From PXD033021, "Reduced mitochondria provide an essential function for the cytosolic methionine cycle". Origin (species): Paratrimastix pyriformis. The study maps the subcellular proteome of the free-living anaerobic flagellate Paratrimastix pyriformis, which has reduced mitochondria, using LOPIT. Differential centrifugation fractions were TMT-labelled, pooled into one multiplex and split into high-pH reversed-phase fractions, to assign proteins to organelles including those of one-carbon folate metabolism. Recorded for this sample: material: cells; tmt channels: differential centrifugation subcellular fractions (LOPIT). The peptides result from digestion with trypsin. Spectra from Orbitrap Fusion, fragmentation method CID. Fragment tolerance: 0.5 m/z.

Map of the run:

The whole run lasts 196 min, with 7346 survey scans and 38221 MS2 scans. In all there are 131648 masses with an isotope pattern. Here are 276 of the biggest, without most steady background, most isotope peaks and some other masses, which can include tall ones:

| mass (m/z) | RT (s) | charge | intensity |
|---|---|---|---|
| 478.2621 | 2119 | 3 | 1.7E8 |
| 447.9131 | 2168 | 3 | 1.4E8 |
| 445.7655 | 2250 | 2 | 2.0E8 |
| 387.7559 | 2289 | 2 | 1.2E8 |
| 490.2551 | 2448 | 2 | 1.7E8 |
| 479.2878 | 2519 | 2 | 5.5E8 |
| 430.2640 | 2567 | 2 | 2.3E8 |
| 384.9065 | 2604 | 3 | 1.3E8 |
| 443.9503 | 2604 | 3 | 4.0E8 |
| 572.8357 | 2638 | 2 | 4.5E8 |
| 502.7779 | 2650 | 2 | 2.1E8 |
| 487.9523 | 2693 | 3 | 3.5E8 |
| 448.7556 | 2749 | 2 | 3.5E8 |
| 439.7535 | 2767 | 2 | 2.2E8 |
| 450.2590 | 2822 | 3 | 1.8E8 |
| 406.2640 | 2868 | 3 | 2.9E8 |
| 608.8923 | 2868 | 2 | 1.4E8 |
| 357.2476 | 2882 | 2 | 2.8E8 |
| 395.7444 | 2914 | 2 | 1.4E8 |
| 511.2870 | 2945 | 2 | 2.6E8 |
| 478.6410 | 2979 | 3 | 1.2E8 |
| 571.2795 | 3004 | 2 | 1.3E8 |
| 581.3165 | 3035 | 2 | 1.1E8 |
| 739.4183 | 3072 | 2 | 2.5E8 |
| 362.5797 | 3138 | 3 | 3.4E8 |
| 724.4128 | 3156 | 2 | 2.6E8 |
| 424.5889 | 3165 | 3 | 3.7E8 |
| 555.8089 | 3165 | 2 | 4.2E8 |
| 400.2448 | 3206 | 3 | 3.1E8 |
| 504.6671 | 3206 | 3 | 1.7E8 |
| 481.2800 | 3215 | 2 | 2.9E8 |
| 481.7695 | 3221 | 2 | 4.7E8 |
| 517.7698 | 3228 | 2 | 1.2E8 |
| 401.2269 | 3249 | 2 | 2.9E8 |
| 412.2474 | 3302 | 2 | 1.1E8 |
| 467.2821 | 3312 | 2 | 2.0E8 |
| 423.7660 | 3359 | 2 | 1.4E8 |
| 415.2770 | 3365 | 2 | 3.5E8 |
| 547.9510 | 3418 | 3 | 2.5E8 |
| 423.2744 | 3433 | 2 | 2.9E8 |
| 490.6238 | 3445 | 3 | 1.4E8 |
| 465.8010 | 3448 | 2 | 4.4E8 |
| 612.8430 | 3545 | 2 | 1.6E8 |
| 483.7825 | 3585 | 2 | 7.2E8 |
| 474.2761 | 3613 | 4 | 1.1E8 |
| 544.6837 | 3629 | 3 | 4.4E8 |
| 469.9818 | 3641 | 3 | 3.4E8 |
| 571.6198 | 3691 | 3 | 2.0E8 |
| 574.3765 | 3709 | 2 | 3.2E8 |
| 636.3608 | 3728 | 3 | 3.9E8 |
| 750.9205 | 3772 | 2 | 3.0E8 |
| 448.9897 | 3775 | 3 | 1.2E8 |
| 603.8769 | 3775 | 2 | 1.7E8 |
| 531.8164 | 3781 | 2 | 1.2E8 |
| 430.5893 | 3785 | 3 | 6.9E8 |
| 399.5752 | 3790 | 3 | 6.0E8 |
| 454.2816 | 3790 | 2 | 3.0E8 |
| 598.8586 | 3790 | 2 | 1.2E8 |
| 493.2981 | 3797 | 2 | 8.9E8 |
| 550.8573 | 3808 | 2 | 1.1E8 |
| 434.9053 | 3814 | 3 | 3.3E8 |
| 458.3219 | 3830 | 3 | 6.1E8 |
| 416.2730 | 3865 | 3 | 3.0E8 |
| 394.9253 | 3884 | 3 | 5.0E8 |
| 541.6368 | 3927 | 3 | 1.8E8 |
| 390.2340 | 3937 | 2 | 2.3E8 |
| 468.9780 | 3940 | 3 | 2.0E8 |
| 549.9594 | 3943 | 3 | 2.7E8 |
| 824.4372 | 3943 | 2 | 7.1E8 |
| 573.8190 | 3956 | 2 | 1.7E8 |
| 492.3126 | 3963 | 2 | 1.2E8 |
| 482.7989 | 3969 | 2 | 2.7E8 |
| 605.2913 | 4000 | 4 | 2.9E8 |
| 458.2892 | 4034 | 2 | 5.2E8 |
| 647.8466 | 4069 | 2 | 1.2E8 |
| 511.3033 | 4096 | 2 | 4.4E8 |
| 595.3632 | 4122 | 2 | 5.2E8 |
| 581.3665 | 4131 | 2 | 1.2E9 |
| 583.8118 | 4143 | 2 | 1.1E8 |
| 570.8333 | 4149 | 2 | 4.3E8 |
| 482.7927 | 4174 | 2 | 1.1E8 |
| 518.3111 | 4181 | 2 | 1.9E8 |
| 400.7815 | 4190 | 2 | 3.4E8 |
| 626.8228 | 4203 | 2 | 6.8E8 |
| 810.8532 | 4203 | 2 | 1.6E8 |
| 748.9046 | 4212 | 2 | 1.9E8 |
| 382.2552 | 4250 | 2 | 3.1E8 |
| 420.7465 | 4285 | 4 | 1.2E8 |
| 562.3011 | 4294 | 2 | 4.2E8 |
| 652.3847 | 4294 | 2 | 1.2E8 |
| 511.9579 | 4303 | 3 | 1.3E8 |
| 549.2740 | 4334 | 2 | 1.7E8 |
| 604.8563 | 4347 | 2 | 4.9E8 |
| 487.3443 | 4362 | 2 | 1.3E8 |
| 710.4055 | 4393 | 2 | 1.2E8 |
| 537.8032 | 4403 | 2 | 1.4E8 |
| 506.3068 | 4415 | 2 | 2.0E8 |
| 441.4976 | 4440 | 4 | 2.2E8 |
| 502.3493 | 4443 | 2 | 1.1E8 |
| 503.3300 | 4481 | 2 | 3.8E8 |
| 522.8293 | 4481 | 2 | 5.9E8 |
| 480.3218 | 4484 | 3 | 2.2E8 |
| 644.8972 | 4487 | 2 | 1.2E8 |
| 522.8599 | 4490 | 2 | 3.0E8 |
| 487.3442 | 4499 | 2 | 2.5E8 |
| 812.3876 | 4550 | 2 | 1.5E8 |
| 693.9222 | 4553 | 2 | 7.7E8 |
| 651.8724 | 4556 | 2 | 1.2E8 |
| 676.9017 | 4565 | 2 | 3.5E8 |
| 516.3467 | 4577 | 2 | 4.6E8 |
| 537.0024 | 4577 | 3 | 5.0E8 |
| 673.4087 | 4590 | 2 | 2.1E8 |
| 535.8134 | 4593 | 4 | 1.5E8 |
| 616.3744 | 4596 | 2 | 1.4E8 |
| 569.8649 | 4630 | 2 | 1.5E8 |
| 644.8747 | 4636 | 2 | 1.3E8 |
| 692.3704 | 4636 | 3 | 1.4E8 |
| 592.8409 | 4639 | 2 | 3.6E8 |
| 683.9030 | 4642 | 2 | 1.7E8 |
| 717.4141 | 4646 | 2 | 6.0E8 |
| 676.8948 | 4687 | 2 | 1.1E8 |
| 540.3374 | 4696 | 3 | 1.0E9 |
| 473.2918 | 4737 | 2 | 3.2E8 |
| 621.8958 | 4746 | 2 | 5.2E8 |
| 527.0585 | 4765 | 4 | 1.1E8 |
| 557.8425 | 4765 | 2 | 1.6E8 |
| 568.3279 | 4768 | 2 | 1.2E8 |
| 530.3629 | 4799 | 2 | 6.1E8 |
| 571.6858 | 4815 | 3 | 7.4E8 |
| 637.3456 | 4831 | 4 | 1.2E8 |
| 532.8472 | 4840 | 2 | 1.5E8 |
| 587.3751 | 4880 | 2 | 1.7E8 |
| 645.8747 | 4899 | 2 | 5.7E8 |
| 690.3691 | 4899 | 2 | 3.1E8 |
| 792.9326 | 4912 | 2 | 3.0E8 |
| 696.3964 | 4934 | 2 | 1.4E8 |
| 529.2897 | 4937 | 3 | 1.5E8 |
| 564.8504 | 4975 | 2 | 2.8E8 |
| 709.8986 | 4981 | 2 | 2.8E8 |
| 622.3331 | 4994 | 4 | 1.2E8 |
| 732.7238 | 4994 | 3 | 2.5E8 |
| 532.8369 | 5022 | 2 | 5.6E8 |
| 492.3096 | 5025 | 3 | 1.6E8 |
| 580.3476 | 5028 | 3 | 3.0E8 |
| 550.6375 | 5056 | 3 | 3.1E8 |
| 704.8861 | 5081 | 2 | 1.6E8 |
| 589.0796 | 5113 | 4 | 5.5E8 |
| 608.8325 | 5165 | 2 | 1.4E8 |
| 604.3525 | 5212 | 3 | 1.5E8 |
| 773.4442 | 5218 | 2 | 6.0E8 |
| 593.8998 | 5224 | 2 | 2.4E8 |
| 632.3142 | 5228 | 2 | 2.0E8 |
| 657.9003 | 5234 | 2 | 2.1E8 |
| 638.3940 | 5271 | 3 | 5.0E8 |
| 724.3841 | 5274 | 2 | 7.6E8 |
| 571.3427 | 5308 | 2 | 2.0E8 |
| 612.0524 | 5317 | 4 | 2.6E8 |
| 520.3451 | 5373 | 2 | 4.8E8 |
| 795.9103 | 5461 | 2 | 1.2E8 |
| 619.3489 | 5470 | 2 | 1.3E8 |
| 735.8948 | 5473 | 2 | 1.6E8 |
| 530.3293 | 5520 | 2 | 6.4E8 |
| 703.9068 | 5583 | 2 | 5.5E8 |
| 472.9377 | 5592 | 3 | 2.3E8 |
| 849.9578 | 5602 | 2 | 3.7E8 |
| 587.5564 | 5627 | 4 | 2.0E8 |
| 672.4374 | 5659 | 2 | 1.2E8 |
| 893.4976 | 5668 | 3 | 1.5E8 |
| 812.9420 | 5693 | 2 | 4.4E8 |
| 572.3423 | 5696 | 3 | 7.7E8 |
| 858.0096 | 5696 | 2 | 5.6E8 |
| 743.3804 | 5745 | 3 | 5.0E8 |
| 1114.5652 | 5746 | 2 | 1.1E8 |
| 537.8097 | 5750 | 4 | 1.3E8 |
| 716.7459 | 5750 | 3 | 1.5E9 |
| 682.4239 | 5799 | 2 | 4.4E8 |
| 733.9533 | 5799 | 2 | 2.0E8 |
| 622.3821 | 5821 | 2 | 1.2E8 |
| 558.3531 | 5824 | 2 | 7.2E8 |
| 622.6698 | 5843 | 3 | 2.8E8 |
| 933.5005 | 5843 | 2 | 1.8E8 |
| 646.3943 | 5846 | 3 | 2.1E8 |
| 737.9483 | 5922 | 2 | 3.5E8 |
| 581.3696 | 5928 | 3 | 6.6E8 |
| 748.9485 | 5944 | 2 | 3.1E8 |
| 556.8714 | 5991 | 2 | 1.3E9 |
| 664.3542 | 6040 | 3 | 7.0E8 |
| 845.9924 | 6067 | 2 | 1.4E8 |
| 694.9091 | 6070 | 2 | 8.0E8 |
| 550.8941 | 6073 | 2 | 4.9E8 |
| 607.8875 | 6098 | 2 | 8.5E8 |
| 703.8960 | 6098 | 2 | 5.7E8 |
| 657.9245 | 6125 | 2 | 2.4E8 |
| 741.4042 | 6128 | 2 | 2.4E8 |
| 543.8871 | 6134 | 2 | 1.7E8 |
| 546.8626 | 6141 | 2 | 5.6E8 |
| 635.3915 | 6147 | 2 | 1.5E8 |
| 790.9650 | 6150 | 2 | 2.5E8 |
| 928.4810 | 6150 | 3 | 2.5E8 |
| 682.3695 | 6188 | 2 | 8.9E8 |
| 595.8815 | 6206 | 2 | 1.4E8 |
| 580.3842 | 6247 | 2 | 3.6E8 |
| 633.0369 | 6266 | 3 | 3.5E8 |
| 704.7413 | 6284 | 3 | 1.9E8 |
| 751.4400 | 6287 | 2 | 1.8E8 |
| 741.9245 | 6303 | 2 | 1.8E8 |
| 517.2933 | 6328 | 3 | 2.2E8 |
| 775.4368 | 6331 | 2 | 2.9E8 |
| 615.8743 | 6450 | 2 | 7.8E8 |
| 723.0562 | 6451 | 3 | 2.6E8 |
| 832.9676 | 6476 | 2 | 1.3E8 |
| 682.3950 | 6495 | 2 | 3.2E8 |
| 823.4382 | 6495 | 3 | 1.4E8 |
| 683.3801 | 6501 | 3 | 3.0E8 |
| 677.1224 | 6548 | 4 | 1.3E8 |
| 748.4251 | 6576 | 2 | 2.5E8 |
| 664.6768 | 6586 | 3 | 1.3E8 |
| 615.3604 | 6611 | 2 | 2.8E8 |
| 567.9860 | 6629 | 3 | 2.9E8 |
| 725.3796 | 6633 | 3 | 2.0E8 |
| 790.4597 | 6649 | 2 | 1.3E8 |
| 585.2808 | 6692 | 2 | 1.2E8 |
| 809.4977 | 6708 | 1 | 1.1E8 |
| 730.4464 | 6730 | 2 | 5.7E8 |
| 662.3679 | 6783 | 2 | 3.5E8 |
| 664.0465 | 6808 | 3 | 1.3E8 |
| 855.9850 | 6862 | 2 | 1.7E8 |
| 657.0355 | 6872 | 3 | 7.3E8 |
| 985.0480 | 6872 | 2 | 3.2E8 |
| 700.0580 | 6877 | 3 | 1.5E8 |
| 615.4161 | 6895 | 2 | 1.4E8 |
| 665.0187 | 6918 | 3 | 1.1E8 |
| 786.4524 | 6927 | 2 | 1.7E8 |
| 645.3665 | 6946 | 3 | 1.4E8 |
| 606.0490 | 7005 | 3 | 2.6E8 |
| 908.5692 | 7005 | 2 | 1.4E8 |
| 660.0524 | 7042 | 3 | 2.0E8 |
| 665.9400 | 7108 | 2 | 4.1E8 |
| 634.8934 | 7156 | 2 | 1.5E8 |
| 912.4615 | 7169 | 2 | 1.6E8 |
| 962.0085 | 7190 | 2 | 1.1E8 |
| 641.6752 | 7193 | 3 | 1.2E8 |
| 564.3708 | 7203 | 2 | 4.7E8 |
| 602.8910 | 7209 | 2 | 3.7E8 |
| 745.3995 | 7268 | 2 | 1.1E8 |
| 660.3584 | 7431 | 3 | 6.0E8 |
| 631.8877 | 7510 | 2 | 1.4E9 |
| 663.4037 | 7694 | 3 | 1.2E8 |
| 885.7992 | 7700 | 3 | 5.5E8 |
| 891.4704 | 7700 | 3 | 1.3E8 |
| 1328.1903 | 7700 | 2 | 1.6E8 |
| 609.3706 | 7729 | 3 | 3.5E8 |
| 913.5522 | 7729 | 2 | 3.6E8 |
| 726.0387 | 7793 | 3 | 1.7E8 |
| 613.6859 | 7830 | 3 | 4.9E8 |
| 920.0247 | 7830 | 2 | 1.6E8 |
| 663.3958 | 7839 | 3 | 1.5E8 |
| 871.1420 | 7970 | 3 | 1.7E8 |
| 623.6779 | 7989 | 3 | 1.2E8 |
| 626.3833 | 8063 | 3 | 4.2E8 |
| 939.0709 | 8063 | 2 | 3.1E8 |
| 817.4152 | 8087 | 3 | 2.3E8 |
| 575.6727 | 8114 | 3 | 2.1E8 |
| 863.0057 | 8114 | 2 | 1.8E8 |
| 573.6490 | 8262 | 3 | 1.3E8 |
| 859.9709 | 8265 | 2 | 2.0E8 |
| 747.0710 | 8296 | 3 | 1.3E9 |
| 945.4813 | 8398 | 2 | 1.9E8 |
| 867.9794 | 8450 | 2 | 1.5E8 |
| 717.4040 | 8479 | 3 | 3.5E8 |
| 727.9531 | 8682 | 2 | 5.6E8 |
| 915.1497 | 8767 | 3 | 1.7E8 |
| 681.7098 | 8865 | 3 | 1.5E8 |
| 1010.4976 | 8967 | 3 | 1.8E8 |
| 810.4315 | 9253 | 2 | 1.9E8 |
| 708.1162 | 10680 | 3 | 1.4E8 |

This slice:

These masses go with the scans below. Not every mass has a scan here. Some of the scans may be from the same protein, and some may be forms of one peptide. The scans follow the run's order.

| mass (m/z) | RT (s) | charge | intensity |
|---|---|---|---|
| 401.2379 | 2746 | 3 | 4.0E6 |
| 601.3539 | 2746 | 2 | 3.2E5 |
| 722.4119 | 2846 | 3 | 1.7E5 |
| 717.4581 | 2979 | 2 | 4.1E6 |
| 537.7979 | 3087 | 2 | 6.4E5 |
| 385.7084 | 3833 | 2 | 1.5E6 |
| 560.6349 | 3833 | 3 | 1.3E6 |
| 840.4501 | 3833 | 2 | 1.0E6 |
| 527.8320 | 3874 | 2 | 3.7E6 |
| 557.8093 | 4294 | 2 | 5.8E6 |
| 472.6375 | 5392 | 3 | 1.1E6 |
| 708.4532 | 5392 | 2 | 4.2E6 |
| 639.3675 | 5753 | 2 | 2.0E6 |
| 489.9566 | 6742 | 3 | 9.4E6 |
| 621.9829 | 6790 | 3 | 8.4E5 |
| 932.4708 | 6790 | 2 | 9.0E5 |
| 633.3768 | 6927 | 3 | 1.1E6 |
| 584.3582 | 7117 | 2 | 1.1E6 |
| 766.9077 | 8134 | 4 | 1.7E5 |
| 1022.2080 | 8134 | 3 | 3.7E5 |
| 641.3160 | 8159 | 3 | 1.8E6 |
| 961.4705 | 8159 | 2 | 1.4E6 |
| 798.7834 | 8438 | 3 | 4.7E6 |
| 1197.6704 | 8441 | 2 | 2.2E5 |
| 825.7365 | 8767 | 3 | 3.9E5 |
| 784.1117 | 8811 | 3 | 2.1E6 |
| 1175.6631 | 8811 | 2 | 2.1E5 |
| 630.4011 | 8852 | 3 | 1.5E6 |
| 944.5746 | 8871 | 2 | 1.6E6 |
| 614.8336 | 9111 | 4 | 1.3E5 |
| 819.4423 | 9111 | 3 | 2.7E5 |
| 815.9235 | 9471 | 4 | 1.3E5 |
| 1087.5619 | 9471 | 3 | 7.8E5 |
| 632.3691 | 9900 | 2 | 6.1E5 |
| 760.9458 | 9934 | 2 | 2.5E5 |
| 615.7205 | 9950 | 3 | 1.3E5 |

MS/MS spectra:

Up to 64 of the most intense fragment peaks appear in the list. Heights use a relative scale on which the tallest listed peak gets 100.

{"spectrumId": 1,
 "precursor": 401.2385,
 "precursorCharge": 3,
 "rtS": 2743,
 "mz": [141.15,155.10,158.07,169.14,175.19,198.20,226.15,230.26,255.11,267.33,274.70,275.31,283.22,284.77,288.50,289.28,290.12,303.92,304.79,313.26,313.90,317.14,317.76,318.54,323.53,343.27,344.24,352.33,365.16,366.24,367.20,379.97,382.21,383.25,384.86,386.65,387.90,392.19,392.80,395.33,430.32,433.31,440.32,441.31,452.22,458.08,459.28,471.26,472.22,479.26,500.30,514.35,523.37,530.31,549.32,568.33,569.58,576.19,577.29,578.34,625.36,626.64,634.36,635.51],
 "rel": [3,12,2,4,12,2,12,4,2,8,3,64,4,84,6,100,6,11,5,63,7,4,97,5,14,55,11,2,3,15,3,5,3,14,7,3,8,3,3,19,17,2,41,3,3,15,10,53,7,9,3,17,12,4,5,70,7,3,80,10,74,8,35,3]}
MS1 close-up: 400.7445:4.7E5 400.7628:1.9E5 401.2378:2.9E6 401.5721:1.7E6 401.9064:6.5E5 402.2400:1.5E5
Assignments: 175.19 is y1, 471.26 is y5, 568.33 is y6, 284.77 is y6^2+, 625.36 is y7, 313.26 is y7^2+, 440.32 is b2, 577.29 is b3, 289.28 is b3^2+, 634.36 is b4, 317.76 is b4^2+, 366.24 is b5^2+, 479.26 is b8^2+, 514.35 is b9^2+, 158.07 is y1-NH3, 383.25 is y4-NH3, 343.27 is y3 or b1, 430.32 is y9^2+ or b7^2+, 395.33 is precursor-H2O^3+, 441.31 is b2 13C, 472.22 is y5 13C, 578.34 is b3 13C, 635.51 is b4 13C
Possible peptides:
#1 (+229.16)-LPHGPAGPAR	secure

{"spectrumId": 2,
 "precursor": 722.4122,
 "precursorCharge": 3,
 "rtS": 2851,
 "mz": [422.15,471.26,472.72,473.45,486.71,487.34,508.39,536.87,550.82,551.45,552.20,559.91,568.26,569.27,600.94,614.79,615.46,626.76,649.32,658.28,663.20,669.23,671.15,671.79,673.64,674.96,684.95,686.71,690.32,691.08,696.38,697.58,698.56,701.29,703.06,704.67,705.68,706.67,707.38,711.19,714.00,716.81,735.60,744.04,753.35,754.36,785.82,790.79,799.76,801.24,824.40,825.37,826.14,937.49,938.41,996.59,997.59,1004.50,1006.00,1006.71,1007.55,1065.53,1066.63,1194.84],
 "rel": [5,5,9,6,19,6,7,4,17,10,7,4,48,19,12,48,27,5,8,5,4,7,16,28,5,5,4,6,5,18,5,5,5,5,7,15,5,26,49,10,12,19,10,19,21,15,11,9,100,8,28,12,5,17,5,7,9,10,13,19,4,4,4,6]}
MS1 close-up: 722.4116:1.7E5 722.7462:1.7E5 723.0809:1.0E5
Assignments: 471.26 is y4, 568.26 is y5, 696.38 is y6, 753.35 is y7, 824.40 is y8, 937.49 is y9, 1065.53 is y10, 486.71 is b4^2+, 550.82 is b5^2+, 614.79 is b6^2+, 671.79 is b7^2+, 707.38 is b8^2+, 735.60 is b9^2+, 799.76 is b10^2+, 569.27 is y5 13C, 825.37 is y8 13C, 938.41 is y9 13C
Possible peptides:
#1 (+229.16)-K(+229.16)QQEQQLAGQPPAQR	secure

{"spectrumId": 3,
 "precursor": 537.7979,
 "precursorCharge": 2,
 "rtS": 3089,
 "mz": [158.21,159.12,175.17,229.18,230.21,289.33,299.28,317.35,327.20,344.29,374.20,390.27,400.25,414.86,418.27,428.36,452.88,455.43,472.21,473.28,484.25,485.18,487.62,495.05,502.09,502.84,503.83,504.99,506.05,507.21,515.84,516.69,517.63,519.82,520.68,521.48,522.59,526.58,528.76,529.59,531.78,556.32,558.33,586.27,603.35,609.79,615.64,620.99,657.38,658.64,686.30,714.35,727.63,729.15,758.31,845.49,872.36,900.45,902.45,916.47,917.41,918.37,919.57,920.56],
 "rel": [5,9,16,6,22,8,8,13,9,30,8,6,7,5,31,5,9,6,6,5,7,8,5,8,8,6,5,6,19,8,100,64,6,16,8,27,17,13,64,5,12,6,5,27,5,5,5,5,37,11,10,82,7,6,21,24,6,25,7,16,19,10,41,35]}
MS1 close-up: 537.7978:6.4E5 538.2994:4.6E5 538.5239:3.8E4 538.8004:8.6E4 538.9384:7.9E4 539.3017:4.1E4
Assignments: 175.17 is y1, 657.38 is y5, 758.31 is y6, 317.35 is b1, 418.27 is b2, 586.27 is b4, 714.35 is b5, 900.45 is b6, 472.21 is y3-NH3, 400.25 is b2-H2O, 289.33 is a1, 390.27 is a2, 558.33 is a4, 528.76 is precursor-H2O^2+, 159.12 is Imm-W
Possible peptides:
#1 (+229.16)-STPAQWR	probable

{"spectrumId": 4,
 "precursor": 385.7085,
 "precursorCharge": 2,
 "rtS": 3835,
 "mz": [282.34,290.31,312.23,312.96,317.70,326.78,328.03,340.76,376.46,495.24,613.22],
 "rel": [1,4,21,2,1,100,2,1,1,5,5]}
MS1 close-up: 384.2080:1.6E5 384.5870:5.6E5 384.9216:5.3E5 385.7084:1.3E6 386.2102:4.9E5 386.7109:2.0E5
Assignments: no ion series assigned
Possible peptides: unknown

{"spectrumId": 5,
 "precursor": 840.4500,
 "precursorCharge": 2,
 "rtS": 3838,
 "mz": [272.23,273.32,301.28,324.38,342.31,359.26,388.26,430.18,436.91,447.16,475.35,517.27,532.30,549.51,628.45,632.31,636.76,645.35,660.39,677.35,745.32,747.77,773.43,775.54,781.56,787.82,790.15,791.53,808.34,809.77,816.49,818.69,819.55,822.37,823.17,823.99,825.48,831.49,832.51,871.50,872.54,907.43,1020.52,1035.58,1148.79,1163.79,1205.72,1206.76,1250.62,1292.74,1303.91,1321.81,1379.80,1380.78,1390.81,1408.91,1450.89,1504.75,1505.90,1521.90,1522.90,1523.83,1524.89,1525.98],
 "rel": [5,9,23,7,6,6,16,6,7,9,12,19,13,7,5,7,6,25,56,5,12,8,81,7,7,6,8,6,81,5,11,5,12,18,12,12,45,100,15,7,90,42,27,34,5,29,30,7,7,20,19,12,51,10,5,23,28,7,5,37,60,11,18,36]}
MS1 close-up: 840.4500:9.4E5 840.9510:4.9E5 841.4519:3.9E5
Assignments: 272.23 is y2, 359.26 is y3, 430.18 is y4, 517.27 is y5, 645.35 is y6, 808.34 is y7, 907.43 is y8, 1020.52 is y9, 1205.72 is y11, 1292.74 is y12, 1379.80 is y13, 301.28 is b1, 388.26 is b2, 475.35 is b3, 532.30 is b4, 660.39 is b5, 773.43 is b6, 872.54 is b7, 1035.58 is b8, 1163.79 is b9, 1250.62 is b10, 1321.81 is b11, 342.31 is y3-NH3, 628.45 is y6-NH3, 791.53 is y7-NH3, 1390.81 is b12-H2O, 273.32 is a1, 447.16 is a3, 632.31 is a5, 831.49 is precursor-H2O^2+, 1206.76 is y11 13C, 1380.78 is y13 13C
Possible peptides:
#1 (+229.16)-ASSGQLVYQSASPR	secure

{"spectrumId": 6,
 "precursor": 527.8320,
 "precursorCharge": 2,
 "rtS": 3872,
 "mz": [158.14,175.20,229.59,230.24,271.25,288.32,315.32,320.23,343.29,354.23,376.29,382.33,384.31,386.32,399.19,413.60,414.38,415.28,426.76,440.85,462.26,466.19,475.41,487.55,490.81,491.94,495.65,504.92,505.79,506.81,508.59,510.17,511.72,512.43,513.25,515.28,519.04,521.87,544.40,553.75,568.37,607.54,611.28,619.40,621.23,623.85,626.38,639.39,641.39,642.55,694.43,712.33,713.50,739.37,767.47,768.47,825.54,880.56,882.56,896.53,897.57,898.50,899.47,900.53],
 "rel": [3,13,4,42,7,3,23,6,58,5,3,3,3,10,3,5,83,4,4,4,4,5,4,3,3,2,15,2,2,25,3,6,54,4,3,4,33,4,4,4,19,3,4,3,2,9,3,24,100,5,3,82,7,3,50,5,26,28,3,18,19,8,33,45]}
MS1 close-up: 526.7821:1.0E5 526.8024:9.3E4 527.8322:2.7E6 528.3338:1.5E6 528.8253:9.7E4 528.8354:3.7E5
Assignments: 175.20 is y1, 288.32 is y2, 544.40 is y5, 641.39 is y6, 712.33 is y7, 343.29 is b1, 414.38 is b2, 568.37 is b4, 639.39 is b5, 767.47 is b6, 880.56 is b7, 158.14 is y1-NH3, 271.25 is y2-NH3, 694.43 is y7-H2O, 315.32 is a1, 386.32 is a2, 519.04 is precursor-H2O^2+, 415.28 is b2 13C, 642.55 is y6 13C, 713.50 is y7 13C, 768.47 is b6 13C
Possible peptides:
#1 (+229.16)-LAPGAQLR	secure

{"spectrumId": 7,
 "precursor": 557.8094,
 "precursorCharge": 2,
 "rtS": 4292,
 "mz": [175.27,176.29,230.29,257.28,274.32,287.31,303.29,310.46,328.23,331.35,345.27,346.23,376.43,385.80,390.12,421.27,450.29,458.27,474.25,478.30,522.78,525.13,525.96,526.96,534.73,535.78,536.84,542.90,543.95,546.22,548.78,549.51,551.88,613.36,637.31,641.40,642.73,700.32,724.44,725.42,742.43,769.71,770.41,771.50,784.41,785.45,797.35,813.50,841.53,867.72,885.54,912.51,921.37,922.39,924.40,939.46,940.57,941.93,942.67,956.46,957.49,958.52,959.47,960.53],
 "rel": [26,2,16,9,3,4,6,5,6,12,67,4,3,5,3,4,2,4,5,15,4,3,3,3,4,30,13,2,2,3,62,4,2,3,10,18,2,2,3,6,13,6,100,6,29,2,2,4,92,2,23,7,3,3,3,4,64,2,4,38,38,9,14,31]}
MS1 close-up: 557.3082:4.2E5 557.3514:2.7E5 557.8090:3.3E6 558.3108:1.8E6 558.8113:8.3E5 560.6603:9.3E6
Assignments: 175.27 is y1, 274.32 is y2, 345.27 is y3, 474.25 is y4, 637.31 is y5, 784.41 is y6, 331.35 is b1, 478.30 is b2, 641.40 is b3, 770.41 is b4, 841.53 is b5, 940.57 is b6, 257.28 is y2-NH3, 328.23 is y3-NH3, 303.29 is a1, 450.29 is a2, 613.36 is a3, 742.43 is a4, 813.50 is a5, 912.51 is a6, 548.78 is precursor-H2O^2+, 771.50 is b4 13C, 785.45 is y6 13C
Possible peptides:
#1 (+229.16)-TFYEAVR	secure

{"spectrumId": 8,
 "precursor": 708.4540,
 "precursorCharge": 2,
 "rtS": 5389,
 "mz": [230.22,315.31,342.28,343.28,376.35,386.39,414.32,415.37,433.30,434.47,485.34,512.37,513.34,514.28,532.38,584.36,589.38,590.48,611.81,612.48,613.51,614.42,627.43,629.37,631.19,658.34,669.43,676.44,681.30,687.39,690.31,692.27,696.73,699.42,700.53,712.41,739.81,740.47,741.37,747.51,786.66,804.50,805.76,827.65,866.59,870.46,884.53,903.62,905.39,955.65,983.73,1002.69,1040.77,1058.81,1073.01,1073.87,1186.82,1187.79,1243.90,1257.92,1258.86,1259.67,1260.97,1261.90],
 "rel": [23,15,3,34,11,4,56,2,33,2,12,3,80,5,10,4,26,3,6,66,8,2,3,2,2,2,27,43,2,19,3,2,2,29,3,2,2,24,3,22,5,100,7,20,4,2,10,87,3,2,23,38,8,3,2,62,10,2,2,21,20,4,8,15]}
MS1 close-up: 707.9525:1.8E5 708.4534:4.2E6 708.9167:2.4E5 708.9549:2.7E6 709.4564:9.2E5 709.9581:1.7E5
Assignments: 376.35 is y1, 433.30 is y2, 532.38 is y3, 589.38 is y4, 676.44 is y5, 747.51 is y6, 804.50 is y7, 903.62 is y8, 1002.69 is y9, 1073.87 is y10, 343.28 is b1, 414.32 is b2, 513.34 is b3, 612.48 is b4, 669.43 is b5, 740.47 is b6, 827.65 is b7, 884.53 is b8, 983.73 is b9, 1040.77 is b10, 866.59 is b8-H2O, 315.31 is a1, 386.39 is a2, 485.34 is a3, 955.65 is a9, 699.42 is precursor-H2O^2+, 434.47 is y2 13C, 514.28 is b3 13C, 590.48 is y4 13C, 613.51 is b4 13C, 741.37 is b6 13C
Possible peptides:
#1 (+229.16)-IAVVGASGVGK(+229.16)	secure

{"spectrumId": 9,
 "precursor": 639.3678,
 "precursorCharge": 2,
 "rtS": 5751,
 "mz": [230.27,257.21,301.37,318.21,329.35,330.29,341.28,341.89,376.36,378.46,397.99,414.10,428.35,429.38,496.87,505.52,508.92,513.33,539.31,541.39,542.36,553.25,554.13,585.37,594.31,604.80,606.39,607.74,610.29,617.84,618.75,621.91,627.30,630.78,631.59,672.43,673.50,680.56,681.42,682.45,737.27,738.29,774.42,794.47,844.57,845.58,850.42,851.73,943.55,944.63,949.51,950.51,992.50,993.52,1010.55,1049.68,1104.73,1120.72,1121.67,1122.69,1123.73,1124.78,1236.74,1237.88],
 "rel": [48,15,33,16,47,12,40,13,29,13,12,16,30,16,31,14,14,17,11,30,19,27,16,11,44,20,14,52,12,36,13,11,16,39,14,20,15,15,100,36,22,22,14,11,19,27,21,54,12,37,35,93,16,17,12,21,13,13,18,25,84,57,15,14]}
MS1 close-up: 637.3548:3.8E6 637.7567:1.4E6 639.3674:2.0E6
Assignments: 606.39 is y5, 737.27 is y6, 850.42 is y7, 949.51 is y8, 329.35 is b1, 428.35 is b2, 541.39 is b3, 672.43 is b4, 844.57 is b6, 943.55 is b7, 301.37 is a1, 513.33 is a3, 630.78 is precursor-H2O^2+
Possible peptides:
#1 (+229.16)-VVLMTAVC(+57.02)R	secure

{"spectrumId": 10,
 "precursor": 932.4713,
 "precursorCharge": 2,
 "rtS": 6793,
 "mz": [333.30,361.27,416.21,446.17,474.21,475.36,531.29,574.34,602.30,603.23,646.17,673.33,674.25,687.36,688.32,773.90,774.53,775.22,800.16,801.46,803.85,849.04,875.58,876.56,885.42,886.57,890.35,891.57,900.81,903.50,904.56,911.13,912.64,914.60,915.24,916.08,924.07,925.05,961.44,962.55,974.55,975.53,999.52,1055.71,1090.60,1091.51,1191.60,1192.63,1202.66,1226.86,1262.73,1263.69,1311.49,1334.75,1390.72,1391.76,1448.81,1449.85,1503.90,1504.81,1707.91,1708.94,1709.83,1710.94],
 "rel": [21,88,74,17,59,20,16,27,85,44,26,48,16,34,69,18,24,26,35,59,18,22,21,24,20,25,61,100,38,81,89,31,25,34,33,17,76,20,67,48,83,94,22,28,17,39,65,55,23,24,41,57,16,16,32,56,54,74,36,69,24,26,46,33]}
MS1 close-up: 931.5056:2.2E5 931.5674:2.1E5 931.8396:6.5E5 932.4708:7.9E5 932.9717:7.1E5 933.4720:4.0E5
Assignments: 416.21 is y3, 531.29 is y4, 890.35 is y7, 961.44 is y8, 1090.60 is y9, 1191.60 is y10, 1262.73 is y11, 1390.72 is y12, 1503.90 is y13, 361.27 is b1, 474.21 is b2, 602.30 is b3, 673.33 is b4, 774.53 is b5, 903.50 is b6, 974.55 is b7, 1202.66 is b9, 1448.81 is b11, 885.42 is b6-H2O, 886.57 is b6-NH3, 333.30 is a1, 574.34 is a3, 875.58 is a6, 446.17 is a2 or y7^2+, 475.36 is b2 13C, 603.23 is b3 13C, 674.25 is b4 13C, 962.55 is y8 13C, 1192.63 is y10 13C
Possible peptides:
#1 (+229.16)-MLQATEAPMMDQLR	secure

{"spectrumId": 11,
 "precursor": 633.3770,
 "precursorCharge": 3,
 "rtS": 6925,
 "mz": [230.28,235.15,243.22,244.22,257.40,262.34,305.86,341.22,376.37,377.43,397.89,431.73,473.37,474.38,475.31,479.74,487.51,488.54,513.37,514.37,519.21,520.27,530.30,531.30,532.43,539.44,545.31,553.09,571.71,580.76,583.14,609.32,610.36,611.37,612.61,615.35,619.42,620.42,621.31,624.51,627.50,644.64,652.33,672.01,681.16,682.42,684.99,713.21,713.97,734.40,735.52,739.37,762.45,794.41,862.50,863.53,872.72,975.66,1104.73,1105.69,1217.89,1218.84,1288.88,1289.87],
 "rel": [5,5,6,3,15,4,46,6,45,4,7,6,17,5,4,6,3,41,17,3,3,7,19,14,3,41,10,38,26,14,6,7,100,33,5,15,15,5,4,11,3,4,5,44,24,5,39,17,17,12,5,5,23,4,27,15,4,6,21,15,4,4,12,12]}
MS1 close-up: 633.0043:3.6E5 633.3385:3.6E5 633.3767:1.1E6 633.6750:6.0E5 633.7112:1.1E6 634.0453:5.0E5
Assignments: 376.37 is y1, 513.37 is y2, 257.40 is y2^2+, 610.36 is y3, 305.86 is y3^2+, 341.22 is y4^2+, 794.41 is y5, 397.89 is y5^2+, 583.14 is y8^2+, 619.42 is b3, 734.40 is b4, 862.50 is b5, 975.66 is b6, 488.54 is b6^2+, 1104.73 is b7, 553.09 is b7^2+, 609.32 is b8^2+, 1288.88 is b9, 377.43 is y1 13C, 514.37 is y2 13C, 611.37 is y3 13C, 620.42 is b3 13C, 735.52 is b4 13C, 863.53 is b5 13C, 1105.69 is b7 13C, 1289.87 is b9 13C
Possible peptides:
#1 (+229.16)-YLIDQLELAPHK(+229.16)	secure

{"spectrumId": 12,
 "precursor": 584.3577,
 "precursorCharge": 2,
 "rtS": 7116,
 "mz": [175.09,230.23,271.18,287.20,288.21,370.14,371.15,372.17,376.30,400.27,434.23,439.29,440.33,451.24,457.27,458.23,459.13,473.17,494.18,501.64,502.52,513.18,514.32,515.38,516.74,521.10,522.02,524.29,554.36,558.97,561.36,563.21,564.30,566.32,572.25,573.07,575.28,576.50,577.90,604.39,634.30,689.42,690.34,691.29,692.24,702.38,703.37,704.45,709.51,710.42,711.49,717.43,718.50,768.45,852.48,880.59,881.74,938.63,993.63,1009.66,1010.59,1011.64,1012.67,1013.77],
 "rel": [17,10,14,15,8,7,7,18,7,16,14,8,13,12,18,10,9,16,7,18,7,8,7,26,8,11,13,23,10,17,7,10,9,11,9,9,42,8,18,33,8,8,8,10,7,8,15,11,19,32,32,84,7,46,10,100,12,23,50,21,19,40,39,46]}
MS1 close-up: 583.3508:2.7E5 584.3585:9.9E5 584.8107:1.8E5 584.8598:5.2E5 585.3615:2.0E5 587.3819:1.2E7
Assignments: 175.09 is y1, 288.21 is y2, 451.24 is y3, 768.45 is y6, 287.20 is b1, 400.27 is b2, 457.27 is b3, 604.39 is b4, 717.43 is b5, 880.59 is b6, 993.63 is b7, 271.18 is y2-NH3, 434.23 is y3-NH3, 439.29 is b3-H2O, 689.42 is a5, 852.48 is a6, 575.28 is precursor-H2O^2+, 718.50 is b5 13C, 881.74 is b6 13C
Possible peptides:
#1 (+229.16)-GIGFLYLR	secure

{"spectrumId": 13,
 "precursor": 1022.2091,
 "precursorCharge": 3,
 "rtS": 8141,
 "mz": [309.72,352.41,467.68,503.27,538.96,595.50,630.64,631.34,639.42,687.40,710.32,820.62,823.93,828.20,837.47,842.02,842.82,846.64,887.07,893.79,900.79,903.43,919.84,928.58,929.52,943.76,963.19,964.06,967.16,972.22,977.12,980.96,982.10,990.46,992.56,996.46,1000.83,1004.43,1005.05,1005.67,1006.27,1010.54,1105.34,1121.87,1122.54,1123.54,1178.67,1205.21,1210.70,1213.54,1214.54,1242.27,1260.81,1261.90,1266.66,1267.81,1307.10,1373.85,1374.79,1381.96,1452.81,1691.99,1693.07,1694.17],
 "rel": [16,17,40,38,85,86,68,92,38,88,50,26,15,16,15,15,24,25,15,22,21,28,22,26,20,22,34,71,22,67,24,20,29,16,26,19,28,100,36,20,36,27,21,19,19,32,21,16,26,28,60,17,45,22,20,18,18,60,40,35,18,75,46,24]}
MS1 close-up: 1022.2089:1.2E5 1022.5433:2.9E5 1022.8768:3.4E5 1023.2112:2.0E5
Assignments: 639.42 is y5, 710.32 is y6, 1122.54 is y10, 1266.66 is y12, 1452.81 is y14, 1691.99 is y17, 846.64 is y17^2+, 903.43 is y18^2+, 503.27 is b8^2+, 538.96 is b9^2+, 595.50 is b10^2+, 1260.81 is b11, 631.34 is b11^2+, 1373.85 is b12, 687.40 is b12^2+, 842.82 is b16^2+, 928.58 is b18^2+, 972.22 is b19^2+, 1121.87 is b22^2+, 837.47 is y17-H2O^2+, 919.84 is b18-H2O^2+, 963.19 is b19-H2O^2+, 1261.90 is b11 13C, 1267.81 is y12 13C, 1374.79 is b12 13C, 1693.07 is y17 13C
Possible peptides:
#1 (+229.16)-HTPAQLGAALALPAAADGSTPTLAGFMER	secure

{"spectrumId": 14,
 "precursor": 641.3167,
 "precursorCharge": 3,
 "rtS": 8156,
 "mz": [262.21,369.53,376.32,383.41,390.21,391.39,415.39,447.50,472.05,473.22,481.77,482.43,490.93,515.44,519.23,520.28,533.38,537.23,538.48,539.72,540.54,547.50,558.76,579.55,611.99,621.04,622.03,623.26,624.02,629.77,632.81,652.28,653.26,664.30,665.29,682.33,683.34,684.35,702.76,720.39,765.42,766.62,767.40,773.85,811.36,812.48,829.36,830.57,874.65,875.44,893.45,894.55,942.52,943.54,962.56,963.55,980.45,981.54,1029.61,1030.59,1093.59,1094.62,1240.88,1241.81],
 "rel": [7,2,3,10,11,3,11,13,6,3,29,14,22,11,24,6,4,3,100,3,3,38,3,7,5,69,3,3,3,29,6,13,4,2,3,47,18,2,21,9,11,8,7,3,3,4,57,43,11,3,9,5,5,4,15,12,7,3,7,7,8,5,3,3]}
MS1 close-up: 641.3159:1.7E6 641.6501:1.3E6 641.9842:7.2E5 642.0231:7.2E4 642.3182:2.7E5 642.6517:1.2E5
Assignments: 262.21 is y2, 390.21 is y3, 519.23 is y4, 682.33 is y5, 829.36 is y6, 415.39 is y6^2+, 942.52 is y7, 1029.61 is y8, 515.44 is y8^2+, 537.23 is b2, 652.28 is b3, 765.42 is b4, 383.41 is b4^2+, 893.45 is b5, 447.50 is b5^2+, 980.45 is b6, 490.93 is b6^2+, 1093.59 is b7, 547.50 is b7^2+, 621.04 is b8^2+, 702.76 is b9^2+, 874.65 is b12^2+, 664.30 is y5-H2O, 665.29 is y5-NH3, 811.36 is y6-H2O, 481.77 is b6-H2O^2+, 538.48 is b7-H2O^2+, 391.39 is y3 13C, 520.28 is y4 13C, 653.26 is b3 13C, 683.34 is y5 13C, 894.55 is b5 13C, 943.54 is y7 13C, 981.54 is b6 13C, 1094.62 is b7 13C
Possible peptides:
#1 (+229.16)-FC(+57.02)DLQSLFYEQSR	secure

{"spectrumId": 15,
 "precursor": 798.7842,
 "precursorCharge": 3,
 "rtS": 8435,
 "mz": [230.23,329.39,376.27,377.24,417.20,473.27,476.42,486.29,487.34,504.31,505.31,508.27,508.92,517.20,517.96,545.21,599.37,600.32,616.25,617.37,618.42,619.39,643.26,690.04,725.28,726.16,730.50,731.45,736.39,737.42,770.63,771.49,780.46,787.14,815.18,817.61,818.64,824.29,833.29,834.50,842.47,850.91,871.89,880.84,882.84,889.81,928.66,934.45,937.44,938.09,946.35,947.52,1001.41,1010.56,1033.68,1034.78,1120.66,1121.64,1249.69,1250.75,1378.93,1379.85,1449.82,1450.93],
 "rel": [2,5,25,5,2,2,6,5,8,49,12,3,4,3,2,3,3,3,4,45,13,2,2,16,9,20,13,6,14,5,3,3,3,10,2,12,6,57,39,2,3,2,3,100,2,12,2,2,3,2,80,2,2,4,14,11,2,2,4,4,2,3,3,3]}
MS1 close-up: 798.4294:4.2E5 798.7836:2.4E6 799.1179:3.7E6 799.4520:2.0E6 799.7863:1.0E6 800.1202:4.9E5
Assignments: 376.27 is y1, 504.31 is y2, 617.37 is y3, 730.50 is y4, 817.61 is y5, 508.92 is y7^2+, 329.39 is b1, 476.42 is b2, 736.39 is b4, 934.45 is b6, 1120.66 is b8, 1249.69 is b9, 690.04 is b10^2+, 1449.82 is b11, 725.28 is b11^2+, 889.81 is b14^2+, 946.35 is b15^2+, 486.29 is y2-H2O, 487.34 is y2-NH3, 599.37 is y3-H2O, 600.32 is y3-NH3, 928.66 is y6-NH3, 780.46 is b12-H2O^2+, 824.29 is b13-H2O^2+, 880.84 is b14-H2O^2+, 833.29 is b13^2+ or b5, 1033.68 is b7 or y16^2+, 377.24 is y1 13C, 505.31 is y2 13C, 618.42 is y3 13C, 731.45 is y4 13C, 737.42 is b4 13C, 818.64 is y5 13C, 1250.75 is b9 13C, 1450.93 is b11 13C
Possible peptides:
#1 (+229.16)-VFPYPTVSEEAQSLIQK(+229.16)	secure

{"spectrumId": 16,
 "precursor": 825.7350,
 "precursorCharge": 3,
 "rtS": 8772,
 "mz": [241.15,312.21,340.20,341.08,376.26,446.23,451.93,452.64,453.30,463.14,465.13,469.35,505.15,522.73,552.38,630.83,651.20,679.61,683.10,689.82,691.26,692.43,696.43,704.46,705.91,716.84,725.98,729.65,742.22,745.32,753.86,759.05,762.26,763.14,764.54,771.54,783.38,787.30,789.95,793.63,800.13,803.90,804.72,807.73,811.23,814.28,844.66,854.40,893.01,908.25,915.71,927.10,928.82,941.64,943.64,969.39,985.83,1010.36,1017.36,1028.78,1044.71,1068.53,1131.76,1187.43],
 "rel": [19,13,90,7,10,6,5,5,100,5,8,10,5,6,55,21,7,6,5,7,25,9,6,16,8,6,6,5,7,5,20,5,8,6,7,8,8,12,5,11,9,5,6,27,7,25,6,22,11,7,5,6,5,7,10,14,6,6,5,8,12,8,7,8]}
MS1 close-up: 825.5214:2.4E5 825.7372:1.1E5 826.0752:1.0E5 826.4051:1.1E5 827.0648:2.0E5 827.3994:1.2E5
Assignments: 691.26 is y6, 854.40 is y7, 969.39 is y8, 1068.53 is y9, 729.65 is b5, 844.66 is b6, 943.64 is b7, 1044.71 is b8, 1131.76 is b9, 704.46 is b11^2+, 753.86 is b12^2+, 893.01 is b14^2+, 941.64 is b15^2+, 807.73 is y14-H2O^2+, 630.83 is b10-H2O^2+, 692.43 is y6 13C
Possible peptides:
#1 (+229.16)-VVETADVTSFEVDYPYFAGH	probable

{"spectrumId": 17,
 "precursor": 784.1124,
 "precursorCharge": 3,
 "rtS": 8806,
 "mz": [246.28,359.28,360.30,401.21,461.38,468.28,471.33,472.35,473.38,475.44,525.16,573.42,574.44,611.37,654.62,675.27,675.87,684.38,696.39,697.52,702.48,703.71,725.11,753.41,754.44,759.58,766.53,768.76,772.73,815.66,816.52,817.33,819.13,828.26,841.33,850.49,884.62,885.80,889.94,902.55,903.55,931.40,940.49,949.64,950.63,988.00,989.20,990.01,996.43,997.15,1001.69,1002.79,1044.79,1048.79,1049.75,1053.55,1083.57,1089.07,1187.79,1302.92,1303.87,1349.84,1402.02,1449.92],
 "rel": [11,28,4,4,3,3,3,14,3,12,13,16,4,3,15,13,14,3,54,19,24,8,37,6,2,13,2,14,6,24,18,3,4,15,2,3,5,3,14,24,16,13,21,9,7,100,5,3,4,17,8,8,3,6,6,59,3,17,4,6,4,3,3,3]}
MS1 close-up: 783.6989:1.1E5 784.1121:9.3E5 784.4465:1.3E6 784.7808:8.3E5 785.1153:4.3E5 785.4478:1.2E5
Assignments: 246.28 is y2, 359.28 is y3, 472.35 is y4, 573.42 is y5, 702.48 is y6, 815.66 is y7, 902.55 is y8, 1001.69 is y9, 1187.79 is y11, 828.26 is y16^2+, 471.33 is b3, 696.39 is b6, 850.49 is b8, 949.64 is b9, 475.44 is b9^2+, 1048.79 is b10, 1349.84 is b13, 675.27 is b13^2+, 725.11 is b14^2+, 768.76 is b15^2+, 889.94 is b17^2+, 1053.55 is b20^2+, 1089.07 is b21^2+, 684.38 is y6-H2O, 884.62 is y8-H2O, 819.13 is y16-H2O^2+, 759.58 is b15-H2O^2+, 988.00 is b19-H2O^2+, 940.49 is y19^2+ or b18^2+, 360.30 is y3 13C, 473.38 is y4 13C, 574.44 is y5 13C, 697.52 is b6 13C, 885.80 is y8-H2O 13C, 903.55 is y8 13C, 950.63 is b9 13C
Possible peptides:
#1 (+229.16)-ALGGPAPGVVDGEVSLETLIAR	secure

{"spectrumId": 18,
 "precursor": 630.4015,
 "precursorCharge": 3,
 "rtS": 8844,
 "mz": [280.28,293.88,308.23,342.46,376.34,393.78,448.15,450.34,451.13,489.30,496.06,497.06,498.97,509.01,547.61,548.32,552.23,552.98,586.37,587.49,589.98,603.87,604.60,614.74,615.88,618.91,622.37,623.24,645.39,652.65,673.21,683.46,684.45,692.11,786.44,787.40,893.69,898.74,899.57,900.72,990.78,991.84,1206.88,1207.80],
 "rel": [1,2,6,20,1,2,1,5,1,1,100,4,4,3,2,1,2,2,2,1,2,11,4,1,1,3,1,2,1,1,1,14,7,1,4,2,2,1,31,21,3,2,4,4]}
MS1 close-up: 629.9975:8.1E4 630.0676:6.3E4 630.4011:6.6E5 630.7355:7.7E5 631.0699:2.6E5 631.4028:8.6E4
Assignments: 683.46 is y4, 342.46 is y4^2+, 990.78 is y7, 496.06 is y7^2+, 786.44 is b5, 899.57 is b6, 450.34 is b6^2+, 498.97 is b7^2+, 1206.88 is b9, 603.87 is b9^2+, 684.45 is y4 13C, 787.40 is b5 13C, 900.72 is b6 13C, 991.84 is y7 13C
Possible peptides:
#1 (+229.16)-EINSILPPLPPLK(+229.16)	secure

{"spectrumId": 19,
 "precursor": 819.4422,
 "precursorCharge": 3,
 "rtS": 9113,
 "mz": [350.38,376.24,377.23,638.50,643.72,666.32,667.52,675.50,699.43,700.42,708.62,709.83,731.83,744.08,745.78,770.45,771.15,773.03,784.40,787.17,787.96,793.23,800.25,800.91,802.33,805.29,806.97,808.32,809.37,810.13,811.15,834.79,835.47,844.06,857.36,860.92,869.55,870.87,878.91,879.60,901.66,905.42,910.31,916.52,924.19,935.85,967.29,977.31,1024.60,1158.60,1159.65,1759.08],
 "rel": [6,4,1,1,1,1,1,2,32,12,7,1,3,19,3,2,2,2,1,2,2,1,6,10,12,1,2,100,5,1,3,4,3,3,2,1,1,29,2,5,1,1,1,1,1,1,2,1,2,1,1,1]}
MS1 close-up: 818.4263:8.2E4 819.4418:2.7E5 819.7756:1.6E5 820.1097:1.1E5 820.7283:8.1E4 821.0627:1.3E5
Assignments: 376.24 is y1, 699.43 is y4, 350.38 is y4^2+, 708.62 is b10^2+, 744.08 is b11^2+, 800.91 is b12^2+, 844.06 is b13^2+, 879.60 is b14^2+, 1024.60 is y8-NH3, 870.87 is b14-H2O^2+ or b14-NH3^2+, 377.23 is y1 13C, 700.42 is y4 13C
Possible peptides:
#1 (+229.16)-MDALQQELQEALSAPPEK(+229.16)	probable

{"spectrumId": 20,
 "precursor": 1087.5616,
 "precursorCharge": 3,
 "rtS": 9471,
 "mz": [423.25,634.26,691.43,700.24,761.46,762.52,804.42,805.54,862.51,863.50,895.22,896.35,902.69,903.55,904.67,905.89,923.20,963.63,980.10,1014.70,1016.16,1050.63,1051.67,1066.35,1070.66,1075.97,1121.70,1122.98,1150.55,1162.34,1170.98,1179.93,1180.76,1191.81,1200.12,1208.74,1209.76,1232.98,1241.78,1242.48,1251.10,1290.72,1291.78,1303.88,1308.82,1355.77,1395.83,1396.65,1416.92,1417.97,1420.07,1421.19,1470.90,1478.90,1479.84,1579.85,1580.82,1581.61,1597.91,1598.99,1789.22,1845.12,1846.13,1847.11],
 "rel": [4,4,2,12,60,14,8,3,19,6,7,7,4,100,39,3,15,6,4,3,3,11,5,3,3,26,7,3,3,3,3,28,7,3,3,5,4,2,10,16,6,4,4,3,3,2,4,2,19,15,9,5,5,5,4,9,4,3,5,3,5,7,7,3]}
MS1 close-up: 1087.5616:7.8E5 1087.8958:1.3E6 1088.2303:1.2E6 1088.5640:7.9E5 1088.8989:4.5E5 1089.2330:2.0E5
Assignments: 423.25 is y3, 761.46 is y6, 862.51 is y7, 963.63 is y8, 1050.63 is y9, 1121.70 is y10, 1208.74 is y11, 1355.77 is y12, 923.20 is y16^2+, 1179.93 is y21^2+, 691.43 is b4, 804.42 is b5, 903.55 is b6, 1303.88 is b10, 1416.92 is b11, 1070.66 is b17^2+, 1200.12 is b20^2+, 1420.07 is b24^2+, 1241.78 is b21-H2O^2+, 762.52 is y6 13C, 863.50 is y7 13C, 904.67 is b6 13C, 1051.67 is y9 13C, 1209.76 is y11 13C, 1417.97 is b11 13C
Possible peptides:
#1 (+229.16)-FDQALVPTTTLPNYDFSASTTPQLTFR	secure

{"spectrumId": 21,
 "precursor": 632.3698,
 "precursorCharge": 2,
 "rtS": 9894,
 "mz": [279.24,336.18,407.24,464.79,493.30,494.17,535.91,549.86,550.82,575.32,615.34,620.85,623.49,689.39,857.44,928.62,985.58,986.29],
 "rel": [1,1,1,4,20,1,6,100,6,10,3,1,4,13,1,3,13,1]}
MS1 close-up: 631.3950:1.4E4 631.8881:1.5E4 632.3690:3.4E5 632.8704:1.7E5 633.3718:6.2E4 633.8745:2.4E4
Assignments: 279.24 is y2, 336.18 is y3, 407.24 is y4, 575.32 is y6, 689.39 is b5, 857.44 is b7, 928.62 is b8, 985.58 is b9, 623.49 is precursor-H2O^2+
Possible peptides:
#1 (+229.16)-AAFGLPAAGIF	probable

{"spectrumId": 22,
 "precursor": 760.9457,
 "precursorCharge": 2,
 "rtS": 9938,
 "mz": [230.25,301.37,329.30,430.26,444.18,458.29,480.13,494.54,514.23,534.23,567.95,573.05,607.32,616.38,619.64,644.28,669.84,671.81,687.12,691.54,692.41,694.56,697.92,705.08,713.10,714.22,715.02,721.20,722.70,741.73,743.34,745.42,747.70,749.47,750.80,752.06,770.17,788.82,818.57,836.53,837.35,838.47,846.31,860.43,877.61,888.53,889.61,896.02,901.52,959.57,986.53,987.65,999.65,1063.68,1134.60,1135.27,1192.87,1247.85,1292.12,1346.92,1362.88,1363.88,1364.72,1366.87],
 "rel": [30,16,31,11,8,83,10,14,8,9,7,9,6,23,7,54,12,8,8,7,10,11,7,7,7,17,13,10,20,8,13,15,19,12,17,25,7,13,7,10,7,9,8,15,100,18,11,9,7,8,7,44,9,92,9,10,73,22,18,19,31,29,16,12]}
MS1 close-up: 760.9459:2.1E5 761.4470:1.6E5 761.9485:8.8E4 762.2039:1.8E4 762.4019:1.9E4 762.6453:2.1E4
Assignments: 877.61 is y7, 1063.68 is y8, 1192.87 is y9, 329.30 is b1, 458.29 is b2, 644.28 is b3, 888.53 is b5, 987.65 is b6, 1134.60 is b7, 1247.85 is b8, 1346.92 is b9, 301.37 is a1, 430.26 is a2, 959.57 is a6, 616.38 is a3 or y5-NH3, 752.06 is precursor-H2O^2+, 889.61 is b5 13C
Possible peptides:
#1 (+229.16)-VEWPFVFLVR	secure

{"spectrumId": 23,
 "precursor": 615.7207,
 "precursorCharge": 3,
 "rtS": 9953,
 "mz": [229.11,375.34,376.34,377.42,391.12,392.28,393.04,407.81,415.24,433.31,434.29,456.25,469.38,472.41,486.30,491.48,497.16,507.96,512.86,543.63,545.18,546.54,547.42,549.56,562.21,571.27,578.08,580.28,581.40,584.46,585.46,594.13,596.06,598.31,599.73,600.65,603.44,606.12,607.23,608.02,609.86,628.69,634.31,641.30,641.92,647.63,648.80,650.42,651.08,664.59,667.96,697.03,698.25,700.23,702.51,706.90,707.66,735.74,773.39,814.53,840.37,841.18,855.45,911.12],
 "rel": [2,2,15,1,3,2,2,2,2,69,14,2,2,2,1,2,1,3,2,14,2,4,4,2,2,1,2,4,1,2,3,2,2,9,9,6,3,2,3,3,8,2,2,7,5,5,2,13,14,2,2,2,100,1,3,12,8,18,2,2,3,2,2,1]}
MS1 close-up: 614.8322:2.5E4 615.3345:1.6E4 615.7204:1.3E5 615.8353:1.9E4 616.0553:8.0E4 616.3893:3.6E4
Assignments: 376.34 is y1, 433.31 is y2, 546.54 is y3, 647.63 is y4, 543.63 is b9^2+, 599.73 is b10^2+, 650.42 is b11^2+, 706.90 is b12^2+, 735.74 is b13^2+, 698.25 is b12-H2O^2+, 377.42 is y1 13C, 434.29 is y2 13C, 648.80 is y4 13C
Possible peptides:
#1 (+229.16)-LSSALLEAALTLGK(+229.16)	probable

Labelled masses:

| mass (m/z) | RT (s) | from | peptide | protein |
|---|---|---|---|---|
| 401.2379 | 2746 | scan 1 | (+229.16)-LPHGPAGPAR | YjjI family glycine radical enzyme (A0ABQ8UL40) |
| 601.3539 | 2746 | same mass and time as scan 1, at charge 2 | (+229.16)-LPHGPAGPAR | YjjI family glycine radical enzyme (A0ABQ8UL40) |
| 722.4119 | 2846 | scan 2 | (+229.16)-K(+229.16)QQEQQLAGQPPAQR | Lupus brain antigen (A0ABQ8UKL9) |
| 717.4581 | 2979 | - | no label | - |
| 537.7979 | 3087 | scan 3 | (+229.16)-STPAQWR | Lupus brain antigen (A0ABQ8UKL9) |
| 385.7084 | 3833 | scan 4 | no label | - |
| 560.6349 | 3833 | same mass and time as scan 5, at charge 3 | (+229.16)-ASSGQLVYQSASPR | Dipeptidyl peptidase IV (CD26) (A0ABQ8UBU6) |
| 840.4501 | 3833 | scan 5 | (+229.16)-ASSGQLVYQSASPR | Dipeptidyl peptidase IV (CD26) (A0ABQ8UBU6) |
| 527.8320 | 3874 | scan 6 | (+229.16)-LAPGAQLR | Lupus brain antigen (A0ABQ8UKL9) |
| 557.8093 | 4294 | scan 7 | (+229.16)-TFYEAVR | G domain-containing protein (A0ABQ8UT84) |
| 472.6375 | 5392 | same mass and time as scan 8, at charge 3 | (+229.16)-IAVVGASGVGK(+229.16) | G domain-containing protein (A0ABQ8UT84) |
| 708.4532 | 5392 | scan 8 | (+229.16)-IAVVGASGVGK(+229.16) | G domain-containing protein (A0ABQ8UT84) |
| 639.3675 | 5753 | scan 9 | (+229.16)-VVLMTAVC(+57.02)R | Lupus brain antigen (A0ABQ8UKL9) |
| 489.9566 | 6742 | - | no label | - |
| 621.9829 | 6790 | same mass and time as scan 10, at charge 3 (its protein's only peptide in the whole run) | (+229.16)-MLQATEAPMMDQLR | Elongation factor 1-alpha 1 (A0ABQ8URP2) (rests on one peptide) |
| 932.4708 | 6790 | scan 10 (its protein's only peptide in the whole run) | (+229.16)-MLQATEAPMMDQLR | Elongation factor 1-alpha 1 (A0ABQ8URP2) (rests on one peptide) |
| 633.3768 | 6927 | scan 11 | (+229.16)-YLIDQLELAPHK(+229.16) | Dipeptidyl peptidase IV (CD26) (A0ABQ8UBU6) |
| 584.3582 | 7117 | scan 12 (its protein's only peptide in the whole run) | (+229.16)-GIGFLYLR | Pre-mRNA-splicing factor 38 (A0ABQ8UTC3) (rests on one peptide) |
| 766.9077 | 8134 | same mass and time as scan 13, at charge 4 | (+229.16)-HTPAQLGAALALPAAADGSTPTLAGFMER | Lupus brain antigen (A0ABQ8UKL9) |
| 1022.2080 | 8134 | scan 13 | (+229.16)-HTPAQLGAALALPAAADGSTPTLAGFMER | Lupus brain antigen (A0ABQ8UKL9) |
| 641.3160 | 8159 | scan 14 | (+229.16)-FC(+57.02)DLQSLFYEQSR | Lupus brain antigen (A0ABQ8UKL9) |
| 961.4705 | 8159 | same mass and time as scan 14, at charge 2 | (+229.16)-FC(+57.02)DLQSLFYEQSR | Lupus brain antigen (A0ABQ8UKL9) |
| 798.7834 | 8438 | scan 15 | (+229.16)-VFPYPTVSEEAQSLIQK(+229.16) | YjjI family glycine radical enzyme (A0ABQ8UL40) |
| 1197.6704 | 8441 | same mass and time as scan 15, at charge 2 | (+229.16)-VFPYPTVSEEAQSLIQK(+229.16) | YjjI family glycine radical enzyme (A0ABQ8UL40) |
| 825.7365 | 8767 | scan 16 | (+229.16)-VVETADVTSFEVDYPYFAGH | Lupus brain antigen (A0ABQ8UKL9) |
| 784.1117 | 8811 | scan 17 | (+229.16)-ALGGPAPGVVDGEVSLETLIAR | Lupus brain antigen (A0ABQ8UKL9) |
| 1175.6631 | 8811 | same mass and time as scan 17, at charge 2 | (+229.16)-ALGGPAPGVVDGEVSLETLIAR | Lupus brain antigen (A0ABQ8UKL9) |
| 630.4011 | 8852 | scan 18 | (+229.16)-EINSILPPLPPLK(+229.16) | Lupus brain antigen (A0ABQ8UKL9) |
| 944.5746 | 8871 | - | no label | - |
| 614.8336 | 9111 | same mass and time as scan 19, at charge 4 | (+229.16)-MDALQQELQEALSAPPEK(+229.16) | RING-type domain-containing protein (A0ABQ8UB05) |
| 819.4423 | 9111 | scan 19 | (+229.16)-MDALQQELQEALSAPPEK(+229.16) | RING-type domain-containing protein (A0ABQ8UB05) |
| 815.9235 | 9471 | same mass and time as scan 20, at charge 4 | (+229.16)-FDQALVPTTTLPNYDFSASTTPQLTFR | Dipeptidyl peptidase IV (CD26) (A0ABQ8UBU6) |
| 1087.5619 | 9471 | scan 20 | (+229.16)-FDQALVPTTTLPNYDFSASTTPQLTFR | Dipeptidyl peptidase IV (CD26) (A0ABQ8UBU6) |
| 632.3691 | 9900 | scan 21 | (+229.16)-AAFGLPAAGIF | Lupus brain antigen (A0ABQ8UKL9) |
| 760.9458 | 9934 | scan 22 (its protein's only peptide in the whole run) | (+229.16)-VEWPFVFLVR | Uncharacterized protein (A0ABQ8UH52) (rests on one peptide) |
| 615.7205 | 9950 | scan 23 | (+229.16)-LSSALLEAALTLGK(+229.16) | RING-type domain-containing protein (A0ABQ8UB05) |

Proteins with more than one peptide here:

- Scans 1 and 15: 2 peptides of YjjI family glycine radical enzyme (PAPYR_3993, A0ABQ8UL40). These scans cover residues 57-73 and 378-387 of its 560 residues.
- Scans 2, 3, 6, 9, 13, 14, 16, 17, 18 and 21: 10 peptides of Lupus brain antigen (PAPYR_5021, A0ABQ8UKL9). These scans cover residues 282-294, 876-895, 1184-1196, 1495-1501, 1903-1931, 2134-2148, 2419-2426, 2436-2446, 2484-2492 and 2662-2683 of its 2858 residues.
- Scans 5, 11 and 20: 3 peptides of Dipeptidyl peptidase IV (CD26) (PAPYR_7888, A0ABQ8UBU6). These scans cover residues 271-297, 436-449 and 792-803 of its 820 residues.
- Scans 7 and 8: 2 peptides of G domain-containing protein (PAPYR_1202, A0ABQ8UT84). These scans cover residues 11-21 and 129-135 of its 209 residues.
- Scans 19 and 23: 2 peptides of RING-type domain-containing protein (PAPYR_10767, A0ABQ8UB05). These scans cover residues 164-181 and 517-530 of its 580 residues.